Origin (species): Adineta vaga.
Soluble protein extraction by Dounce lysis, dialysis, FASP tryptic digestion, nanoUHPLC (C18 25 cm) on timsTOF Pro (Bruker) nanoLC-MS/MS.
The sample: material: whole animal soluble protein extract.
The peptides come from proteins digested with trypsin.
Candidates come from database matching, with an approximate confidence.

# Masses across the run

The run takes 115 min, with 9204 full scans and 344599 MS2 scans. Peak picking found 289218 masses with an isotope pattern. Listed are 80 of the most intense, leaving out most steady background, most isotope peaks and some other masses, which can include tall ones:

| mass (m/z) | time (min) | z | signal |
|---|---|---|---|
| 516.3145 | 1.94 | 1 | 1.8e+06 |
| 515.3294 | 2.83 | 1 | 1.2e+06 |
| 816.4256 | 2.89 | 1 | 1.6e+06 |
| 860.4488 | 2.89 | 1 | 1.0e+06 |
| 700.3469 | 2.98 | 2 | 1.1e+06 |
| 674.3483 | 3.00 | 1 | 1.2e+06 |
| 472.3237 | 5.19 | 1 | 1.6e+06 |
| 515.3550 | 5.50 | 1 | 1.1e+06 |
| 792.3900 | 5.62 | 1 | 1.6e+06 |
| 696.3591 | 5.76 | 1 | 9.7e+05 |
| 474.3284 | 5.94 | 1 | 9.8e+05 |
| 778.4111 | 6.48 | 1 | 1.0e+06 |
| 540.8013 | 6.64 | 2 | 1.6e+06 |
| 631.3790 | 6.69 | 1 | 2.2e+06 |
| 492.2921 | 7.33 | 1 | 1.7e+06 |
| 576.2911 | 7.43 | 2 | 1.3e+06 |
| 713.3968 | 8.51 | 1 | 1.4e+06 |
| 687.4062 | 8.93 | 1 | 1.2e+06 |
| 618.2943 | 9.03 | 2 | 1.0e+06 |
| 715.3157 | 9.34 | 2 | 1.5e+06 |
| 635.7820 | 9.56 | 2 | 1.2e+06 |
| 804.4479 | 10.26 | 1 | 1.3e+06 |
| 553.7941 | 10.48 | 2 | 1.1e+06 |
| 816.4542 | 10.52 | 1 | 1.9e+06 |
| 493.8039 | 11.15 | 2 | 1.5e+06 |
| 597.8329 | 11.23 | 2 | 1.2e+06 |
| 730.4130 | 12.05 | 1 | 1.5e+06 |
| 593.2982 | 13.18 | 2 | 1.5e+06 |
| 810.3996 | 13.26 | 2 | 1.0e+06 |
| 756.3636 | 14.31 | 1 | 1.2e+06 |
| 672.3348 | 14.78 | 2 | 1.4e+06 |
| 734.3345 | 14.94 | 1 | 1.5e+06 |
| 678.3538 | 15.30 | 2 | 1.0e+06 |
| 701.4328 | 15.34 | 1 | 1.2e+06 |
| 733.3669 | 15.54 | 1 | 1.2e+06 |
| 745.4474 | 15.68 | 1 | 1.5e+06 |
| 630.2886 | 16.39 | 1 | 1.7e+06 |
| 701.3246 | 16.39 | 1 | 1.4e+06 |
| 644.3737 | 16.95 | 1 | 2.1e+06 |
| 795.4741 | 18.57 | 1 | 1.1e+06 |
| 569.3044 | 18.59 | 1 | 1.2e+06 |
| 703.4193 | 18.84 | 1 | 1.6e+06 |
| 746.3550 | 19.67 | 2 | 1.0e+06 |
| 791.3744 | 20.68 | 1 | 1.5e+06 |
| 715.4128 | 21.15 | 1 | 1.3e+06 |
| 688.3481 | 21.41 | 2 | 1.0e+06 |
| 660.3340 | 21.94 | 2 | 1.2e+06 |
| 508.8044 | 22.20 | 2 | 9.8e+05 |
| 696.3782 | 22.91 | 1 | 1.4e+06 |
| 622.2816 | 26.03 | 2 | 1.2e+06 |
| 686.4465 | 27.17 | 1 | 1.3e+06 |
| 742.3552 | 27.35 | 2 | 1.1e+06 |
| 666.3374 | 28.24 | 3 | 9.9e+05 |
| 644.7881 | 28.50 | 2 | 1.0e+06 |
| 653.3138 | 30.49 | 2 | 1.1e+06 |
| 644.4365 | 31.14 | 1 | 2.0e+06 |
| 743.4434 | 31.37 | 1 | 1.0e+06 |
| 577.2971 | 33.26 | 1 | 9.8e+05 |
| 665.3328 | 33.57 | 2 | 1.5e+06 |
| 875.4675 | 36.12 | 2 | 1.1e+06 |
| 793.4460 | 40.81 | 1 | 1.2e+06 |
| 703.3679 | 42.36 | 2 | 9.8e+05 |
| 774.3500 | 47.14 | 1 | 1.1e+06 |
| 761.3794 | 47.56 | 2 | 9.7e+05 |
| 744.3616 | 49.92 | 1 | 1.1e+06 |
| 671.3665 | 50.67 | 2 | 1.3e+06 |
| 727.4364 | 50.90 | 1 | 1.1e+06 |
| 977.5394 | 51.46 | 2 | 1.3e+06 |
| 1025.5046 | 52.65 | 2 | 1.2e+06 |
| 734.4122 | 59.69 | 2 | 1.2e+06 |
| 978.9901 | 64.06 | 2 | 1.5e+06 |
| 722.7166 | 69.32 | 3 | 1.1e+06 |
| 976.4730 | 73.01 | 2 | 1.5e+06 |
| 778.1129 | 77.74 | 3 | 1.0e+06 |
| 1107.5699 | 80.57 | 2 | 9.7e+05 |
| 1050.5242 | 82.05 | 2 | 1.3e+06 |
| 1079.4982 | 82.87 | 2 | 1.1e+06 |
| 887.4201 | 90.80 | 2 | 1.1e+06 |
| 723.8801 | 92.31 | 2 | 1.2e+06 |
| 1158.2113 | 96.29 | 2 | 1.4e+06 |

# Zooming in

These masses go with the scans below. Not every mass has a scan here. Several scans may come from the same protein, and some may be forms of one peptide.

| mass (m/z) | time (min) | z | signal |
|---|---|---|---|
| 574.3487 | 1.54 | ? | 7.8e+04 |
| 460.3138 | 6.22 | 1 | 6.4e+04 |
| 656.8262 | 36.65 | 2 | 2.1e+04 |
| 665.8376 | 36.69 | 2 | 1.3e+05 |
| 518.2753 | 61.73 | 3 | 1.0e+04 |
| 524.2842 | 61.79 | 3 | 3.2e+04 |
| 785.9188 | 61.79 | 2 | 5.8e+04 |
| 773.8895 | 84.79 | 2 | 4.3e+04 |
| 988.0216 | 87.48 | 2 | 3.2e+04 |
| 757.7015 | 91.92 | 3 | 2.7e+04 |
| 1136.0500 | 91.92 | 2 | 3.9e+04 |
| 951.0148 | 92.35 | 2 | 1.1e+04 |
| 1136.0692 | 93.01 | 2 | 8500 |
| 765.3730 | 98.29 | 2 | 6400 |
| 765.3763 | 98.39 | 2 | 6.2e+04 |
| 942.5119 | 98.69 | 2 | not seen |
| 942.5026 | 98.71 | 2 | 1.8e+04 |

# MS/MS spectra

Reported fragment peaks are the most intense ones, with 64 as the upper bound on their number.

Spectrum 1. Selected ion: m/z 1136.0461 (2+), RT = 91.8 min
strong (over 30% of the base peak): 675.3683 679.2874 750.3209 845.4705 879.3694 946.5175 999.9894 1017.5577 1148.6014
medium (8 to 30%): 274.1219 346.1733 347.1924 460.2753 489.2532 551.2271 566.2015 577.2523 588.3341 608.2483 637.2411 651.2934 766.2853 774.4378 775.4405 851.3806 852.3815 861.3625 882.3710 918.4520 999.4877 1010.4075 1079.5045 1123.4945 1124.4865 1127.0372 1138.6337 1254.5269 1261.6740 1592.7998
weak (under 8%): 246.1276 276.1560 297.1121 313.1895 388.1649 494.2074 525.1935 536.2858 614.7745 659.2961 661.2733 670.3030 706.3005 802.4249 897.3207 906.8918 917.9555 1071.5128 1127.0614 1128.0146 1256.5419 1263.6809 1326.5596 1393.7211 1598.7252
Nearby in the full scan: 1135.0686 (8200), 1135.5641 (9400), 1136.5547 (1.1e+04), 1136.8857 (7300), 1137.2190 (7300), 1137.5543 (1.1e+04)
Suggested sequence: IC(cam)YGGGAAEMLMATAVSQLAEK
Est. probability: 99%
Alternatives: n/a
Protein: T-complex protein 1 subunit beta (EDS130_LOCUS4238, A0A814DIE8, Adineta ricciae)
Labelled peaks: 246.1276 a2 | 274.1219 b2 | 276.1560 y2 | 313.1895 int. QLA | 347.1924 y3 | 460.2753 y4 | 494.2074 b4 | 551.2271 b5 | 588.3341 y5 | 608.2483 b6 | 651.2934 a7 | 661.2733 b7-H2O | 675.3683 y6 | 679.2874 b7 | 750.3209 b8 | 774.4378 y7 | 845.4705 y8 | 861.3625 b9-H2O | 879.3694 b9 | 917.9555 y19++ | 946.5175 y9 | 999.4877 y20++ | 999.9894 y20++ iso1 | 1010.4075 b10 | 1017.5577 y10 | 1079.5045 y21++ | 1123.4945 b11 | 1127.0372 precursor-H2O++ | 1148.6014 y11 | 1254.5269 b12 | 1261.6740 y12 | 1592.7998 y15

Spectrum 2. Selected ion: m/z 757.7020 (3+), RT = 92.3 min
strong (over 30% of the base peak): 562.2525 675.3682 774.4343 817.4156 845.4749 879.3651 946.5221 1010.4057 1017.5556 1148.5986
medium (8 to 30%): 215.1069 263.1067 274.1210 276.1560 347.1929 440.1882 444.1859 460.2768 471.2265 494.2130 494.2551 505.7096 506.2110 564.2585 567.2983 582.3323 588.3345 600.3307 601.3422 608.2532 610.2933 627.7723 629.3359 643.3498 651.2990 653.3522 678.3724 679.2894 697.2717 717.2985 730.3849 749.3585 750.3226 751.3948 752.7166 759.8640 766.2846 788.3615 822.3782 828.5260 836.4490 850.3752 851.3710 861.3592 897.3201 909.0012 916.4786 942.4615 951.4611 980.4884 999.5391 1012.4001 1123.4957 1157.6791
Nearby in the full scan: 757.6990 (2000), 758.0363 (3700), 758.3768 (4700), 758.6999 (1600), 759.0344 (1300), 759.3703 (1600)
Same neutral mass as scan 1, in a different charge state and at about the same time. Shared peaks include that scan's y4, y5, y6, y7, y8, y9, y10 and y11.
Suggested sequence: IC(cam)YGGGAAEMLMATAVSQLAEK
Est. probability: 99%
Alternatives: n/a
Protein: T-complex protein 1 subunit beta (EDS130_LOCUS4238, A0A814DIE8, Adineta ricciae)
Labelled peaks: 274.1210 b2 | 276.1560 y2 | 347.1929 y3 | 460.2768 y4 | 494.2130 b4 | 588.3345 y5 | 608.2532 b6 | 675.3682 y6 | 679.2894 b7 | 750.3226 b8 | 774.4343 y7 | 845.4749 y8 | 851.3710 a9 | 861.3592 b9-H2O | 879.3651 b9 | 946.5221 y9 | 999.5391 y10-H2O | 1010.4057 b10 | 1017.5556 y10 | 1123.4957 b11 | 1148.5986 y11

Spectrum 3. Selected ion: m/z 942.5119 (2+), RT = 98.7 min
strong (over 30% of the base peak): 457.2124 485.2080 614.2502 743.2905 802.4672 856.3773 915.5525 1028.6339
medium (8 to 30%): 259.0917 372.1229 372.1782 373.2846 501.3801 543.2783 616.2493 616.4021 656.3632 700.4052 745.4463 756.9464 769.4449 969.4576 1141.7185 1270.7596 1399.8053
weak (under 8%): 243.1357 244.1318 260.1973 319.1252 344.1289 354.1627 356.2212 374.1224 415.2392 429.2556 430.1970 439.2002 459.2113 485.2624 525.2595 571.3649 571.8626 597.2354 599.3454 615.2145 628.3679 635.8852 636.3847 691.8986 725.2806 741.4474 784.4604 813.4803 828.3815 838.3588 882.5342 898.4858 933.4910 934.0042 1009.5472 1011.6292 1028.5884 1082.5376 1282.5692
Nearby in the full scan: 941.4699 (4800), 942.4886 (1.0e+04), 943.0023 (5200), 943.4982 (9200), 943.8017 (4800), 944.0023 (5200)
Suggested sequence: C(pyrocam)DLIEEIIIGEDKLIK
Est. probability: 75%
Alternatives: n/a
Protein: T-complex protein 1 subunit beta (EDS130_LOCUS4238, A0A814DIE8, Adineta ricciae), if the peptide is right
Labelled peaks: 243.1357 int. IE | 244.1318 int. DK | 259.0917 int. EE | 260.1973 y2 | 344.1289 a3 | 356.2212 int. LIE | 372.1229 b3 | 372.1782 int. IEE | 373.2846 y3 | 430.1970 int. GEDK | 457.2124 a4 | 485.2080 b4 | 485.2624 int. LIEE | 501.3801 y4 | 571.3649 y10++ | 571.8626 y10++ iso1 | 614.2502 b5 | 616.4021 y5 | 635.8852 y11++ | 691.8986 y12-NH3++ | 700.4052 y12++ | 725.2806 b6-H2O | 743.2905 b6 | 745.4463 y6 | 756.9464 y13++ | 784.4604 y7-H2O | 802.4672 y7 | 813.4803 y14++ | 828.3815 a7 | 838.3588 b7-H2O | 856.3773 b7 | 915.5525 y8 | 933.4910 precursor-H2O++ | 934.0042 precursor-NH3++ | 969.4576 b8 | 1028.6339 y9 | 1082.5376 b9 | 1141.7185 y10 | 1270.7596 y11 | 1399.8053 y12

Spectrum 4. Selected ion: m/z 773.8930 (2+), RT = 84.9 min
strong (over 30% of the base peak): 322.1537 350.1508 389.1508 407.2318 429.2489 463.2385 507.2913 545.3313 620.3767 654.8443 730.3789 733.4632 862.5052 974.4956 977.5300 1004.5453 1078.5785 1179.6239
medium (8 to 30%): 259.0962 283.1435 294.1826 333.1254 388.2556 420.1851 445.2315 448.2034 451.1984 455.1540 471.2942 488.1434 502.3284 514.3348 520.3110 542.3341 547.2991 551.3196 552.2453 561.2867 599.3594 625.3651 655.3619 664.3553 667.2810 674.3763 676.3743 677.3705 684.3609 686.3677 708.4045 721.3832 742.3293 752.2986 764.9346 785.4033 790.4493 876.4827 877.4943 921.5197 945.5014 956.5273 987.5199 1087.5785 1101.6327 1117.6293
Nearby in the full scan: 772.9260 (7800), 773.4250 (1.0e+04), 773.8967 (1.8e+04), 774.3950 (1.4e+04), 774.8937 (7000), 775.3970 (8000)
Suggested sequence: C(cam)DLIEEIIIGEDK
Est. probability: 90%
Alternatives: n/a
Protein: T-complex protein 1 subunit beta (EDS130_LOCUS4238, A0A814DIE8, Adineta ricciae)
Labelled peaks: 389.1508 b3 | 448.2034 y4 | 561.2867 y5 | 674.3763 y6

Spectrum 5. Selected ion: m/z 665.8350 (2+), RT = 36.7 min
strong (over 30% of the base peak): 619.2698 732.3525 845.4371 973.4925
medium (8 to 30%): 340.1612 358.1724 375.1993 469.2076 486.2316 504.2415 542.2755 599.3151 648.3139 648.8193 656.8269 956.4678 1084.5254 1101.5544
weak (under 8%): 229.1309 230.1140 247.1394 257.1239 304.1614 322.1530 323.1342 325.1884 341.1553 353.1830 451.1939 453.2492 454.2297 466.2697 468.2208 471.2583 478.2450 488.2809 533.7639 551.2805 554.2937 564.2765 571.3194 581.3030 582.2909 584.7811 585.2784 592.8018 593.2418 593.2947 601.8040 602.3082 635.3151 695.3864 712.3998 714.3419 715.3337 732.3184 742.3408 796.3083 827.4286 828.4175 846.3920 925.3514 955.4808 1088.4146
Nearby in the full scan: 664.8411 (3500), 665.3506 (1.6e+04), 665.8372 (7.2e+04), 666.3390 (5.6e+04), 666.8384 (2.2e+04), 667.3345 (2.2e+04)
Suggested sequence: GATQQILDEAER
Est. probability: 99%
Alternatives: n/a
Protein: T-complex protein 1 subunit beta (EDS130_LOCUS4238, A0A814DIE8, Adineta ricciae)
Labelled peaks: 229.1309 int. QQ-CO | 230.1140 b3 | 257.1239 int. QQ | 304.1614 y2 | 340.1612 b4-H2O | 358.1724 b4 | 375.1993 y3 | 468.2208 b5-H2O | 469.2076 b5-NH3 | 471.2583 int. TQQI | 478.2450 y8-H2O++ | 486.2316 b5 | 504.2415 y4 | 542.2755 y9-H2O++ | 551.2805 y9++ | 571.3194 a6 | 581.3030 b6-H2O | 582.2909 b6-NH3 | 592.8018 y10-H2O++ | 593.2947 y10-NH3++ | 599.3151 b6 | 601.8040 y10++ | 602.3082 y10++ iso1 | 619.2698 y5 | 656.8269 precursor-H2O++ | 712.3998 b7 | 714.3419 y6-H2O | 732.3525 y6 | 827.4286 b8 | 828.4175 y7-NH3 | 845.4371 y7 | 955.4808 y8-H2O | 956.4678 b9 | 973.4925 y8 | 1084.5254 y9-NH3 | 1101.5544 y9

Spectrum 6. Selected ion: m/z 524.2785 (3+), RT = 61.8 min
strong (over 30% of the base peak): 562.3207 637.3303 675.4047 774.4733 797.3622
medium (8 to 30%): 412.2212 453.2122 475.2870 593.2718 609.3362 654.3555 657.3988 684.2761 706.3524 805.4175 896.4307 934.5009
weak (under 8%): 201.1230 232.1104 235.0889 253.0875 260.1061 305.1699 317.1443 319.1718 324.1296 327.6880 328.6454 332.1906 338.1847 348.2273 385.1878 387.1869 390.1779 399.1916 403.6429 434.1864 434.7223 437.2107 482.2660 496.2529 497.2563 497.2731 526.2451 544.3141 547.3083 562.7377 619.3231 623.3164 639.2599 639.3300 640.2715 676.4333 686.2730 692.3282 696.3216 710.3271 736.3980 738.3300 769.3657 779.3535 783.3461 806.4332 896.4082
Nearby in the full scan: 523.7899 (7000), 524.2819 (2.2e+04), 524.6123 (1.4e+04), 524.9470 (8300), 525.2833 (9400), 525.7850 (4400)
Suggested sequence: SIHDALC(cam)VLSQTVK
Est. probability: 99%
Alternatives: n/a
Protein: T-complex protein 1 subunit beta (EDS130_LOCUS4238, A0A814DIE8, Adineta ricciae)
Labelled peaks: 201.1230 b2 | 232.1104 int. C(cam)V-CO | 260.1061 int. C(cam)V | 317.1443 int. SQT | 319.1718 b6++ | 324.1296 int. HDA | 338.1847 b3 | 390.1779 b7-H2O++ | 399.1916 b7++ | 453.2122 b4 | 475.2870 y4 | 496.2529 b9-H2O++ | 544.3141 y5-H2O | 562.3207 y5 | 609.3362 a6 | 619.3231 b6-H2O | 637.3303 b6 | 657.3988 y6-H2O | 675.4047 y6 | 769.3657 a7 | 774.4733 y7 | 779.3535 b7-H2O | 797.3622 b7 | 896.4307 b8 | 934.5009 y8

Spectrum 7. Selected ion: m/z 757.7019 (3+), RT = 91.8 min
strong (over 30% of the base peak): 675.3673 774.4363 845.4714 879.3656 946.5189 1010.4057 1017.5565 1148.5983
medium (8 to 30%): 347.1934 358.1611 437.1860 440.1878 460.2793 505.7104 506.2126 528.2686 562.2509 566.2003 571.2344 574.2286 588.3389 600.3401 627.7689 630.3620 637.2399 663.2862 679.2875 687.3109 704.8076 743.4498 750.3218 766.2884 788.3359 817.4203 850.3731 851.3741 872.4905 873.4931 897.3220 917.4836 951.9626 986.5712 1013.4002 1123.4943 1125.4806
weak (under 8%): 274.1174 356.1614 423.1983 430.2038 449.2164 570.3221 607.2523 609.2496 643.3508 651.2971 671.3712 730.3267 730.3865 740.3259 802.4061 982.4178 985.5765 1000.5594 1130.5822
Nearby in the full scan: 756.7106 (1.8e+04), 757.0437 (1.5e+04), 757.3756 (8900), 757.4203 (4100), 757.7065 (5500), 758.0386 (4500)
The same precursor as scan 2 and at about the same time. The peaks in common include that scan's y4, y5, y6, y7, y8, y9, y10 and y11.
Suggested sequence: IC(cam)YGGGAAEMLMATAVSQLAEK
Est. probability: 99%
Alternatives: n/a
Protein: T-complex protein 1 subunit beta (EDS130_LOCUS4238, A0A814DIE8, Adineta ricciae)
Labelled peaks: 347.1934 y3 | 437.1860 b3 | 460.2793 y4 | 570.3221 y5-H2O | 588.3389 y5 | 675.3673 y6 | 679.2875 b7 | 750.3218 b8 | 774.4363 y7 | 845.4714 y8 | 851.3741 a9 | 879.3656 b9 | 946.5189 y9 | 982.4178 a10 | 1010.4057 b10 | 1017.5565 y10 | 1123.4943 b11 | 1130.5822 y11-H2O | 1148.5983 y11

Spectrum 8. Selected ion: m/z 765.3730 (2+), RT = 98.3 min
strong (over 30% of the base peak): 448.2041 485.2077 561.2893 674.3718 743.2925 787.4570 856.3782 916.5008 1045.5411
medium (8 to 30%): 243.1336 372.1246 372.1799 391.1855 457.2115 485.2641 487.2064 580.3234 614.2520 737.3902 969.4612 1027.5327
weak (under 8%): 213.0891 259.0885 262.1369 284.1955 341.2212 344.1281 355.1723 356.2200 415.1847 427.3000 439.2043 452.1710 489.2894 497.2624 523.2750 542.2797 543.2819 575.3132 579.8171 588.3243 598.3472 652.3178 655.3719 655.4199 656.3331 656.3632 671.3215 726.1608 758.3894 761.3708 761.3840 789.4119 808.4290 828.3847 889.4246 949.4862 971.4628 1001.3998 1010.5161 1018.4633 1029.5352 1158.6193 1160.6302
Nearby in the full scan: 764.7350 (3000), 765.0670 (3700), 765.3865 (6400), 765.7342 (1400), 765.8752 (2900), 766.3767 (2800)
Relative to scan 4, the neutral mass is about 17.04 Da lighter. The peaks in common include that scan's y4, y5 and y6.
Suggested sequence: C(pyrocam)DLIEEIIIGEDK
Est. probability: 70%
Alternatives: n/a
Protein: T-complex protein 1 subunit beta (EDS130_LOCUS4238, A0A814DIE8, Adineta ricciae), if the peptide is right
Labelled peaks: 243.1336 int. IE | 262.1369 y2 | 284.1955 int. IIG | 344.1281 a3 | 356.2200 int. LIE | 372.1246 b3 | 372.1799 int. IEE | 391.1855 y3 | 415.1847 int. IGED | 448.2041 y4 | 457.2115 a4 | 485.2077 b4 | 485.2641 int. LIEE | 523.2750 y9++ | 543.2819 y5-H2O | 561.2893 y5 | 579.8171 y10++ | 614.2520 b5 | 656.3632 y6-H2O | 674.3718 y6 | 743.2925 b6 | 787.4570 y7 | 828.3847 a7 | 856.3782 b7 | 916.5008 y8 | 969.4612 b8 | 1027.5327 y9-H2O | 1045.5411 y9 | 1158.6193 y10

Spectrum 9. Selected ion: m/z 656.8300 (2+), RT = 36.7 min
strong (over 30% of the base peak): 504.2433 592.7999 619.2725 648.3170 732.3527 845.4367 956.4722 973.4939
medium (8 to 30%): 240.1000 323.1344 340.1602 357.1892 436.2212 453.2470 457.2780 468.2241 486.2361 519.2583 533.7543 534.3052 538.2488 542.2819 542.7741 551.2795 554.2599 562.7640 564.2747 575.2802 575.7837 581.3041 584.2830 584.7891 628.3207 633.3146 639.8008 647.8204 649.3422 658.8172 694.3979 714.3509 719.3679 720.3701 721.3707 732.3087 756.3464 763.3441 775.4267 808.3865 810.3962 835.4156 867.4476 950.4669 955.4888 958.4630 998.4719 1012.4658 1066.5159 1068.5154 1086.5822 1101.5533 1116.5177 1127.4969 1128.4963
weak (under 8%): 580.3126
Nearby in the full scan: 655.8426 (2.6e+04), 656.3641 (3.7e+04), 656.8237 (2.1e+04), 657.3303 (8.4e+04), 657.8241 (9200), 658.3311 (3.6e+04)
Against scan 5, this peptide measures about 18.01 Da lighter. Shared peaks include that scan's y4, y5, y6, y7, y8, y9 and y9++. Moved by the same mass, divided by the ion's charge: scan 5's b4 to 340.1602, b5 to 468.2241, b6 to 581.3041, b7 to 694.3979, y10++ to 592.7999.
Suggested sequence: GAT(-h2o)QQILDEAER
Est. probability: 90%
Alternatives: n/a
Protein: T-complex protein 1 subunit beta (EDS130_LOCUS4238, A0A814DIE8, Adineta ricciae)
Labelled peaks: 323.1344 b4-NH3 | 340.1602 b4 | 357.1892 y3-H2O | 453.2470 int. T(-h2o)QQI | 468.2241 b5 | 486.2361 y4-H2O | 504.2433 y4 | 542.2819 y9-H2O++ | 542.7741 y9-NH3++ | 551.2795 y9++ | 564.2747 b6-NH3 | 581.3041 b6 | 584.2830 y10-NH3++ | 584.7891 y10-NH3++ iso1 | 592.7999 y10++ | 619.2725 y5 | 628.3207 y11++ | 647.8204 precursor-H2O++ | 648.3170 precursor-NH3++ | 694.3979 b7 | 714.3509 y6-H2O | 732.3527 y6 | 845.4367 y7 | 955.4888 y8-H2O | 956.4722 y8-NH3 | 973.4939 y8 | 1101.5533 y9

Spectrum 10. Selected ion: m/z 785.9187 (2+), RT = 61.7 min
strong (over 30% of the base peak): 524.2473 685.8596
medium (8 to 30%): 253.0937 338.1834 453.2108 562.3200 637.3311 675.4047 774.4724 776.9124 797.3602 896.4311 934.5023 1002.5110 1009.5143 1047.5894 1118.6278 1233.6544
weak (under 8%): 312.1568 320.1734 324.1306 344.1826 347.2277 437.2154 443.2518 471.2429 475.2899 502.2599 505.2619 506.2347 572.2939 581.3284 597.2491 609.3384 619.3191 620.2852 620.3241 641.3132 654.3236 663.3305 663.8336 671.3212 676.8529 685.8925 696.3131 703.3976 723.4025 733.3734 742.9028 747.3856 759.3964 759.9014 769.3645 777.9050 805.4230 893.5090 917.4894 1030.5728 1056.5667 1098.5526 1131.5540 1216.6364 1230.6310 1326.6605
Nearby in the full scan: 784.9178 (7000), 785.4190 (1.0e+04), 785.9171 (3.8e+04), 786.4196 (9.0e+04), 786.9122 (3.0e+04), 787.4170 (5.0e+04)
The same neutral mass as scan 6, in a different charge state and at about the same time. Recurring here: scan 6's b6, b7, b8, y4, y5, y6, y7 and y8.
Suggested sequence: SIHDALC(cam)VLSQTVK
Est. probability: 99%
Alternatives: n/a
Protein: T-complex protein 1 subunit beta (EDS130_LOCUS4238, A0A814DIE8, Adineta ricciae)
Labelled peaks: 253.0937 int. HD | 320.1734 b3-H2O | 324.1306 int. HDA | 338.1834 b3 | 347.2277 y3 | 437.2154 int. IHDA | 453.2108 b4 | 475.2899 y4 | 505.2619 b9++ | 506.2347 b5-H2O | 524.2473 b5 | 562.3200 y5 | 609.3384 a6 | 619.3191 b6-H2O | 637.3311 b6 | 654.3236 b12-H2O++ | 663.3305 b12++ | 663.8336 b12++ iso1 | 675.4047 y6 | 676.8529 y12-H2O++ | 685.8596 y12++ | 769.3645 a7 | 774.4724 y7 | 776.9124 precursor-H2O++ | 797.3602 b7 | 896.4311 b8 | 934.5023 y8 | 1009.5143 b9 | 1047.5894 y9 | 1118.6278 y10 | 1216.6364 y11-NH3 | 1233.6544 y11

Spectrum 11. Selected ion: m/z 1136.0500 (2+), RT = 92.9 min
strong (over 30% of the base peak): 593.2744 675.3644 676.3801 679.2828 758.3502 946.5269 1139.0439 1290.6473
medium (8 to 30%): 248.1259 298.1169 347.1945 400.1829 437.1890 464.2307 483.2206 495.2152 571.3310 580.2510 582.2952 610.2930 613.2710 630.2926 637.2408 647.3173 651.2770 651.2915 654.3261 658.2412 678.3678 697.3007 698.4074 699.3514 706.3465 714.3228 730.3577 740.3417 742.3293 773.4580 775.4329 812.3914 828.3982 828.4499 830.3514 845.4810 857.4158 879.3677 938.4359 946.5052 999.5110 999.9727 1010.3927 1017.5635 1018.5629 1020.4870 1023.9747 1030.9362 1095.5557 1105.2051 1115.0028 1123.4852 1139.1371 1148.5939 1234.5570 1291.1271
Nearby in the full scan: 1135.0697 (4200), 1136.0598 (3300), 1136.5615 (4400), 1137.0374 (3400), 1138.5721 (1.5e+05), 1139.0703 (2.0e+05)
The same neutral mass as scan 2, in a different charge state. The peaks in common include scan 2's b10, b11, y3, y6, y8, y9, y10 and y11.
Suggested sequence: IC(cam)YGGGAAEMLMATAVSQLAEK
Est. probability: 90%
Alternatives: n/a
Protein: T-complex protein 1 subunit beta (EDS130_LOCUS4238, A0A814DIE8, Adineta ricciae)
Labelled peaks: 347.1945 y3 | 437.1890 b3 | 651.2915 a7 | 675.3644 y6 | 679.2828 b7 | 828.4499 y8-NH3 | 845.4810 y8 | 879.3677 b9 | 946.5269 y9 | 1010.3927 b10 | 1017.5635 y10 | 1018.5629 y10 iso1 | 1123.4852 b11 | 1148.5939 y11

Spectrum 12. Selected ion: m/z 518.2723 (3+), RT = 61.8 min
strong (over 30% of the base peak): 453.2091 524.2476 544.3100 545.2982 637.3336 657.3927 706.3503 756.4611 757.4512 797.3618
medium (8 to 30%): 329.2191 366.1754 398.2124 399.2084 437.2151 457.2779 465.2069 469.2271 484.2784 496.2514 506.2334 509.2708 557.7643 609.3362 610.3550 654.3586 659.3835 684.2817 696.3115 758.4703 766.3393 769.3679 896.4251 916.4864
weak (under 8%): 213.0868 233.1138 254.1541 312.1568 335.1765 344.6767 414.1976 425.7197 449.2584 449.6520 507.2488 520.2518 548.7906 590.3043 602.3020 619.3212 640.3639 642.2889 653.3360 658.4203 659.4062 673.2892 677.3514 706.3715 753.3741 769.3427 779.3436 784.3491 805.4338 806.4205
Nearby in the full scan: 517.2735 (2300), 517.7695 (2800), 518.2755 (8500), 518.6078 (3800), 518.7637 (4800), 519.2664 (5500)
Against scan 6, the neutral mass is about 18.02 Da lighter. The peaks in common include that scan's b4, b6, b7 and b8. Shifted by that mass: scan 6's y4 to 457.2779, y5 to 544.3100, y6 to 657.3927, y7 to 756.4611, y8 to 916.4864.
Suggested sequence: SIHDALC(cam)VLSQT(-h2o)VK
Est. probability: 80%
Alternatives: SIHDALC(cam)VLS(-h2o)QTVK (prob. 5%)
Too few site-determining ions to place the modification firmly.
Protein: T-complex protein 1 subunit beta (EDS130_LOCUS4238, A0A814DIE8, Adineta ricciae)
Labelled peaks, assuming the first: 329.2191 y3 | 366.1754 int. IHD | 437.2151 int. IHDA | 453.2091 b4 | 457.2779 y4 | 496.2514 b9-H2O++ | 506.2334 b5-H2O | 524.2476 b5 | 544.3100 y5 | 609.3362 a6 | 619.3212 b6-H2O | 637.3336 b6 | 640.3639 y6-NH3 | 657.3927 y6 | 756.4611 y7 | 769.3679 a7 | 779.3436 b7-H2O | 797.3618 b7 | 896.4251 b8 | 916.4864 y8

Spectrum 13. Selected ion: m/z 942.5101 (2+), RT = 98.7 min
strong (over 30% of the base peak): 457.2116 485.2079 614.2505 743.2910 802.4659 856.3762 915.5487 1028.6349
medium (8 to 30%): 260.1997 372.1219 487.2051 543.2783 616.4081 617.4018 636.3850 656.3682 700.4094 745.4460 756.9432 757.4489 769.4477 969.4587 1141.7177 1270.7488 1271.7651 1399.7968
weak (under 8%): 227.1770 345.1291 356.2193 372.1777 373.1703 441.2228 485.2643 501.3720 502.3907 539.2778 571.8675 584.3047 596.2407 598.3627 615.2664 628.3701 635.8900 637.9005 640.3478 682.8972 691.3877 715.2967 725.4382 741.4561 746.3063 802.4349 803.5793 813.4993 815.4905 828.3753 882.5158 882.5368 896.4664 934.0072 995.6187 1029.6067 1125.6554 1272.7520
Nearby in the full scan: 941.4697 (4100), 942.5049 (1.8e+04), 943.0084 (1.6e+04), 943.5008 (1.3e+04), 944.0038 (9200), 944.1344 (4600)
Suggested sequence: C(pyrocam)DLIEEIIIGEDKLIK
Est. probability: 75%
Alternatives: n/a
Protein: T-complex protein 1 subunit beta (EDS130_LOCUS4238, A0A814DIE8, Adineta ricciae), if the peptide is right
Labelled peaks: 227.1770 int. LI | 260.1997 y2 | 356.2193 int. LIE | 372.1219 b3 | 372.1777 int. IEE | 373.1703 int. EDK | 457.2116 a4 | 485.2079 b4 | 501.3720 y4 | 596.2407 b5-H2O | 614.2505 b5 | 616.4081 y5 | 635.8900 y11++ | 691.3877 y12-H2O++ | 700.4094 y12++ | 715.2967 a6 | 743.2910 b6 | 745.4460 y6 | 756.9432 y13++ | 757.4489 y13++ iso1 | 802.4659 y7 | 813.4993 y14++ | 828.3753 a7 | 856.3762 b7 | 915.5487 y8 | 934.0072 precursor-NH3++ | 969.4587 b8 | 1028.6349 y9 | 1141.7177 y10 | 1270.7488 y11 | 1399.7968 y12

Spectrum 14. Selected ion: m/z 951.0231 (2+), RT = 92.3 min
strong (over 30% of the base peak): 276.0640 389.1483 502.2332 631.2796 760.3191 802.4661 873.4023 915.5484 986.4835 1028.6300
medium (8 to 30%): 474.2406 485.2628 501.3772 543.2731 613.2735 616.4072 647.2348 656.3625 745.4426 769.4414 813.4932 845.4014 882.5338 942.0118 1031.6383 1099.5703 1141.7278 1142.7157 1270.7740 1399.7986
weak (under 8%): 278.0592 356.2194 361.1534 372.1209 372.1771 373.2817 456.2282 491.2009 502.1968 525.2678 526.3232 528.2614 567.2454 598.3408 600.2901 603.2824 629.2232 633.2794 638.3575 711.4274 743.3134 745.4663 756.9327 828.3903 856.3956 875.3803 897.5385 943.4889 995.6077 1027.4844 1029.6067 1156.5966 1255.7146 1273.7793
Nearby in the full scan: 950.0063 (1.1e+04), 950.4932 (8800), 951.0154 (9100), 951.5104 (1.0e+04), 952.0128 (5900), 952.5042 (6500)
Compared with scan 4, this peptide measures about 354.26 Da heavier. The peaks in common include scan 4's b3. Moved by the same mass: that scan's y4 to 802.4661 (y7 here), y5 to 915.5484 (y8 here), y6 to 1028.6300 (y9 here).
Suggested sequence: C(cam)DLIEEIIIGEDKLIK
Est. probability: 99%
Alternatives: n/a
Protein: T-complex protein 1 subunit beta (EDS130_LOCUS4238, A0A814DIE8, Adineta ricciae)
Labelled peaks: 276.0640 b2 | 356.2194 int. LIE | 361.1534 a3 | 372.1771 int. IEE | 373.2817 y3 | 389.1483 b3 | 474.2406 a4 | 485.2628 int. LIEE | 501.3772 y4 | 502.2332 b4 | 603.2824 a5 | 613.2735 b5-H2O | 616.4072 y5 | 631.2796 b5 | 745.4426 y6 | 756.9327 y13++ | 760.3191 b6 | 802.4661 y7 | 813.4932 y14++ | 845.4014 a7 | 873.4023 b7 | 897.5385 y8-H2O | 915.5484 y8 | 942.0118 precursor-H2O++ | 986.4835 b8 | 1028.6300 y9 | 1099.5703 b9 | 1141.7278 y10 | 1156.5966 b10 | 1270.7740 y11 | 1399.7986 y12

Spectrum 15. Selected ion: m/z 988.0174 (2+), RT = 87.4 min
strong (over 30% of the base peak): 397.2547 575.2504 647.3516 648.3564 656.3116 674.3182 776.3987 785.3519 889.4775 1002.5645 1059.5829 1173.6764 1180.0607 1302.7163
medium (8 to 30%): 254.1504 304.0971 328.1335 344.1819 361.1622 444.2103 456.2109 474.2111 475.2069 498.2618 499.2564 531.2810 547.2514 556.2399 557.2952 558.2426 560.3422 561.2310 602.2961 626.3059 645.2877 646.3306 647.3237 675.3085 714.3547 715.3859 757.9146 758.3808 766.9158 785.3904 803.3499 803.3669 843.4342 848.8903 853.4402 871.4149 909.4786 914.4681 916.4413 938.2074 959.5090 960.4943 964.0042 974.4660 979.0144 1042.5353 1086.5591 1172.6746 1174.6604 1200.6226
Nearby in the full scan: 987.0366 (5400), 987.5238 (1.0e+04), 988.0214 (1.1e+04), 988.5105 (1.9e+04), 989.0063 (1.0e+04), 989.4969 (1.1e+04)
Suggested sequence: no confident match

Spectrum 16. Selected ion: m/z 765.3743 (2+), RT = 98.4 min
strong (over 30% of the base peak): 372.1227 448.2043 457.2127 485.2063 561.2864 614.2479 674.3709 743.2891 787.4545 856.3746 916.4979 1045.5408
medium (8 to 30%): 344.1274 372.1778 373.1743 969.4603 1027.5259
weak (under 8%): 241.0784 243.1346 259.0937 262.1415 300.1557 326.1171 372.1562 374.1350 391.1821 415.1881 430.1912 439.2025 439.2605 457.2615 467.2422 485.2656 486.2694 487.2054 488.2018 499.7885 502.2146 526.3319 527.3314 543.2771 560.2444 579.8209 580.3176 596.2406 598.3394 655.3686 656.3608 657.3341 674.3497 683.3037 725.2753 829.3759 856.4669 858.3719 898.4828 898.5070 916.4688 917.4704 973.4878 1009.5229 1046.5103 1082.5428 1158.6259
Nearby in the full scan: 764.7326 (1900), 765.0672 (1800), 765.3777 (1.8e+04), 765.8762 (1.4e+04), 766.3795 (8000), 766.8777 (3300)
Relative to scan 4, the neutral mass is about 17.04 Da lighter. The peaks in common include scan 4's y4, y5 and y6. Moved by the same mass: that scan's b3 to 372.1227.
Suggested sequence: C(pyrocam)DLIEEIIIGEDK
Est. probability: 70%
Alternatives: n/a
Protein: T-complex protein 1 subunit beta (EDS130_LOCUS4238, A0A814DIE8, Adineta ricciae), if the peptide is right
Labelled peaks: 243.1346 int. IE | 259.0937 int. EE | 262.1415 y2 | 300.1557 int. IGE | 344.1274 a3 | 372.1227 b3 | 372.1778 int. IEE | 373.1743 y3-H2O | 391.1821 y3 | 430.1912 y4-H2O | 448.2043 y4 | 457.2127 a4 | 485.2063 b4 | 543.2771 y5-H2O | 561.2864 y5 | 579.8209 y10++ | 596.2406 b5-H2O | 614.2479 b5 | 656.3608 y6-H2O | 674.3709 y6 | 725.2753 b6-H2O | 743.2891 b6 | 787.4545 y7 | 856.3746 b7 | 898.4828 y8-H2O | 916.4979 y8 | 969.4603 b8 | 1027.5259 y9-H2O | 1045.5408 y9 | 1082.5428 b9 | 1158.6259 y10

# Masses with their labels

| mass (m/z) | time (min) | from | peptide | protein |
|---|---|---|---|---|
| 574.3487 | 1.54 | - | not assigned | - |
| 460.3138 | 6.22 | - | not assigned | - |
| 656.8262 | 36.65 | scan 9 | GAT(-h2o)QQILDEAER | T-complex protein 1 subunit beta (A0A814DIE8) |
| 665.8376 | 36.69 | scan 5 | GATQQILDEAER | T-complex protein 1 subunit beta (A0A814DIE8) |
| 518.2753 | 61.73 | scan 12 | SIHDALC(cam)VLSQT(-h2o)VK (site uncertain) | T-complex protein 1 subunit beta (A0A814DIE8) |
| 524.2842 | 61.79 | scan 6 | SIHDALC(cam)VLSQTVK | T-complex protein 1 subunit beta (A0A814DIE8) |
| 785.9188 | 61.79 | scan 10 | SIHDALC(cam)VLSQTVK | T-complex protein 1 subunit beta (A0A814DIE8) |
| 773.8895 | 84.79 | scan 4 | C(cam)DLIEEIIIGEDK | T-complex protein 1 subunit beta (A0A814DIE8) |
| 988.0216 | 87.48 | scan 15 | not assigned | - |
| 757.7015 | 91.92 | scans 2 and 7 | IC(cam)YGGGAAEMLMATAVSQLAEK | T-complex protein 1 subunit beta (A0A814DIE8) |
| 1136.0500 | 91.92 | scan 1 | IC(cam)YGGGAAEMLMATAVSQLAEK | T-complex protein 1 subunit beta (A0A814DIE8) |
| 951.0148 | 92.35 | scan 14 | C(cam)DLIEEIIIGEDKLIK | T-complex protein 1 subunit beta (A0A814DIE8) |
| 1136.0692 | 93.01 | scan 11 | IC(cam)YGGGAAEMLMATAVSQLAEK | T-complex protein 1 subunit beta (A0A814DIE8) |
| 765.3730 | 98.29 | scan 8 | C(pyrocam)DLIEEIIIGEDK (uncertain) | T-complex protein 1 subunit beta (A0A814DIE8), if the peptide is right |
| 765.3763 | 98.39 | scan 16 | C(pyrocam)DLIEEIIIGEDK (uncertain) | T-complex protein 1 subunit beta (A0A814DIE8), if the peptide is right |
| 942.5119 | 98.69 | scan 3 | C(pyrocam)DLIEEIIIGEDKLIK (uncertain) | T-complex protein 1 subunit beta (A0A814DIE8), if the peptide is right |
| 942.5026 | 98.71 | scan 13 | C(pyrocam)DLIEEIIIGEDKLIK (uncertain) | T-complex protein 1 subunit beta (A0A814DIE8), if the peptide is right |

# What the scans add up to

- Scans 1, 2, 4, 5, 6, 7, 9, 10, 11, 12 and 14: 5 peptides of T-complex protein 1 subunit beta (EDS130_LOCUS4238, A0A814DIE8, Adineta ricciae). These scans cover residues 353-368, 384-409 and 413-434 of its 542 residues. Scans 3, 8, 13 and 16 may belong here too.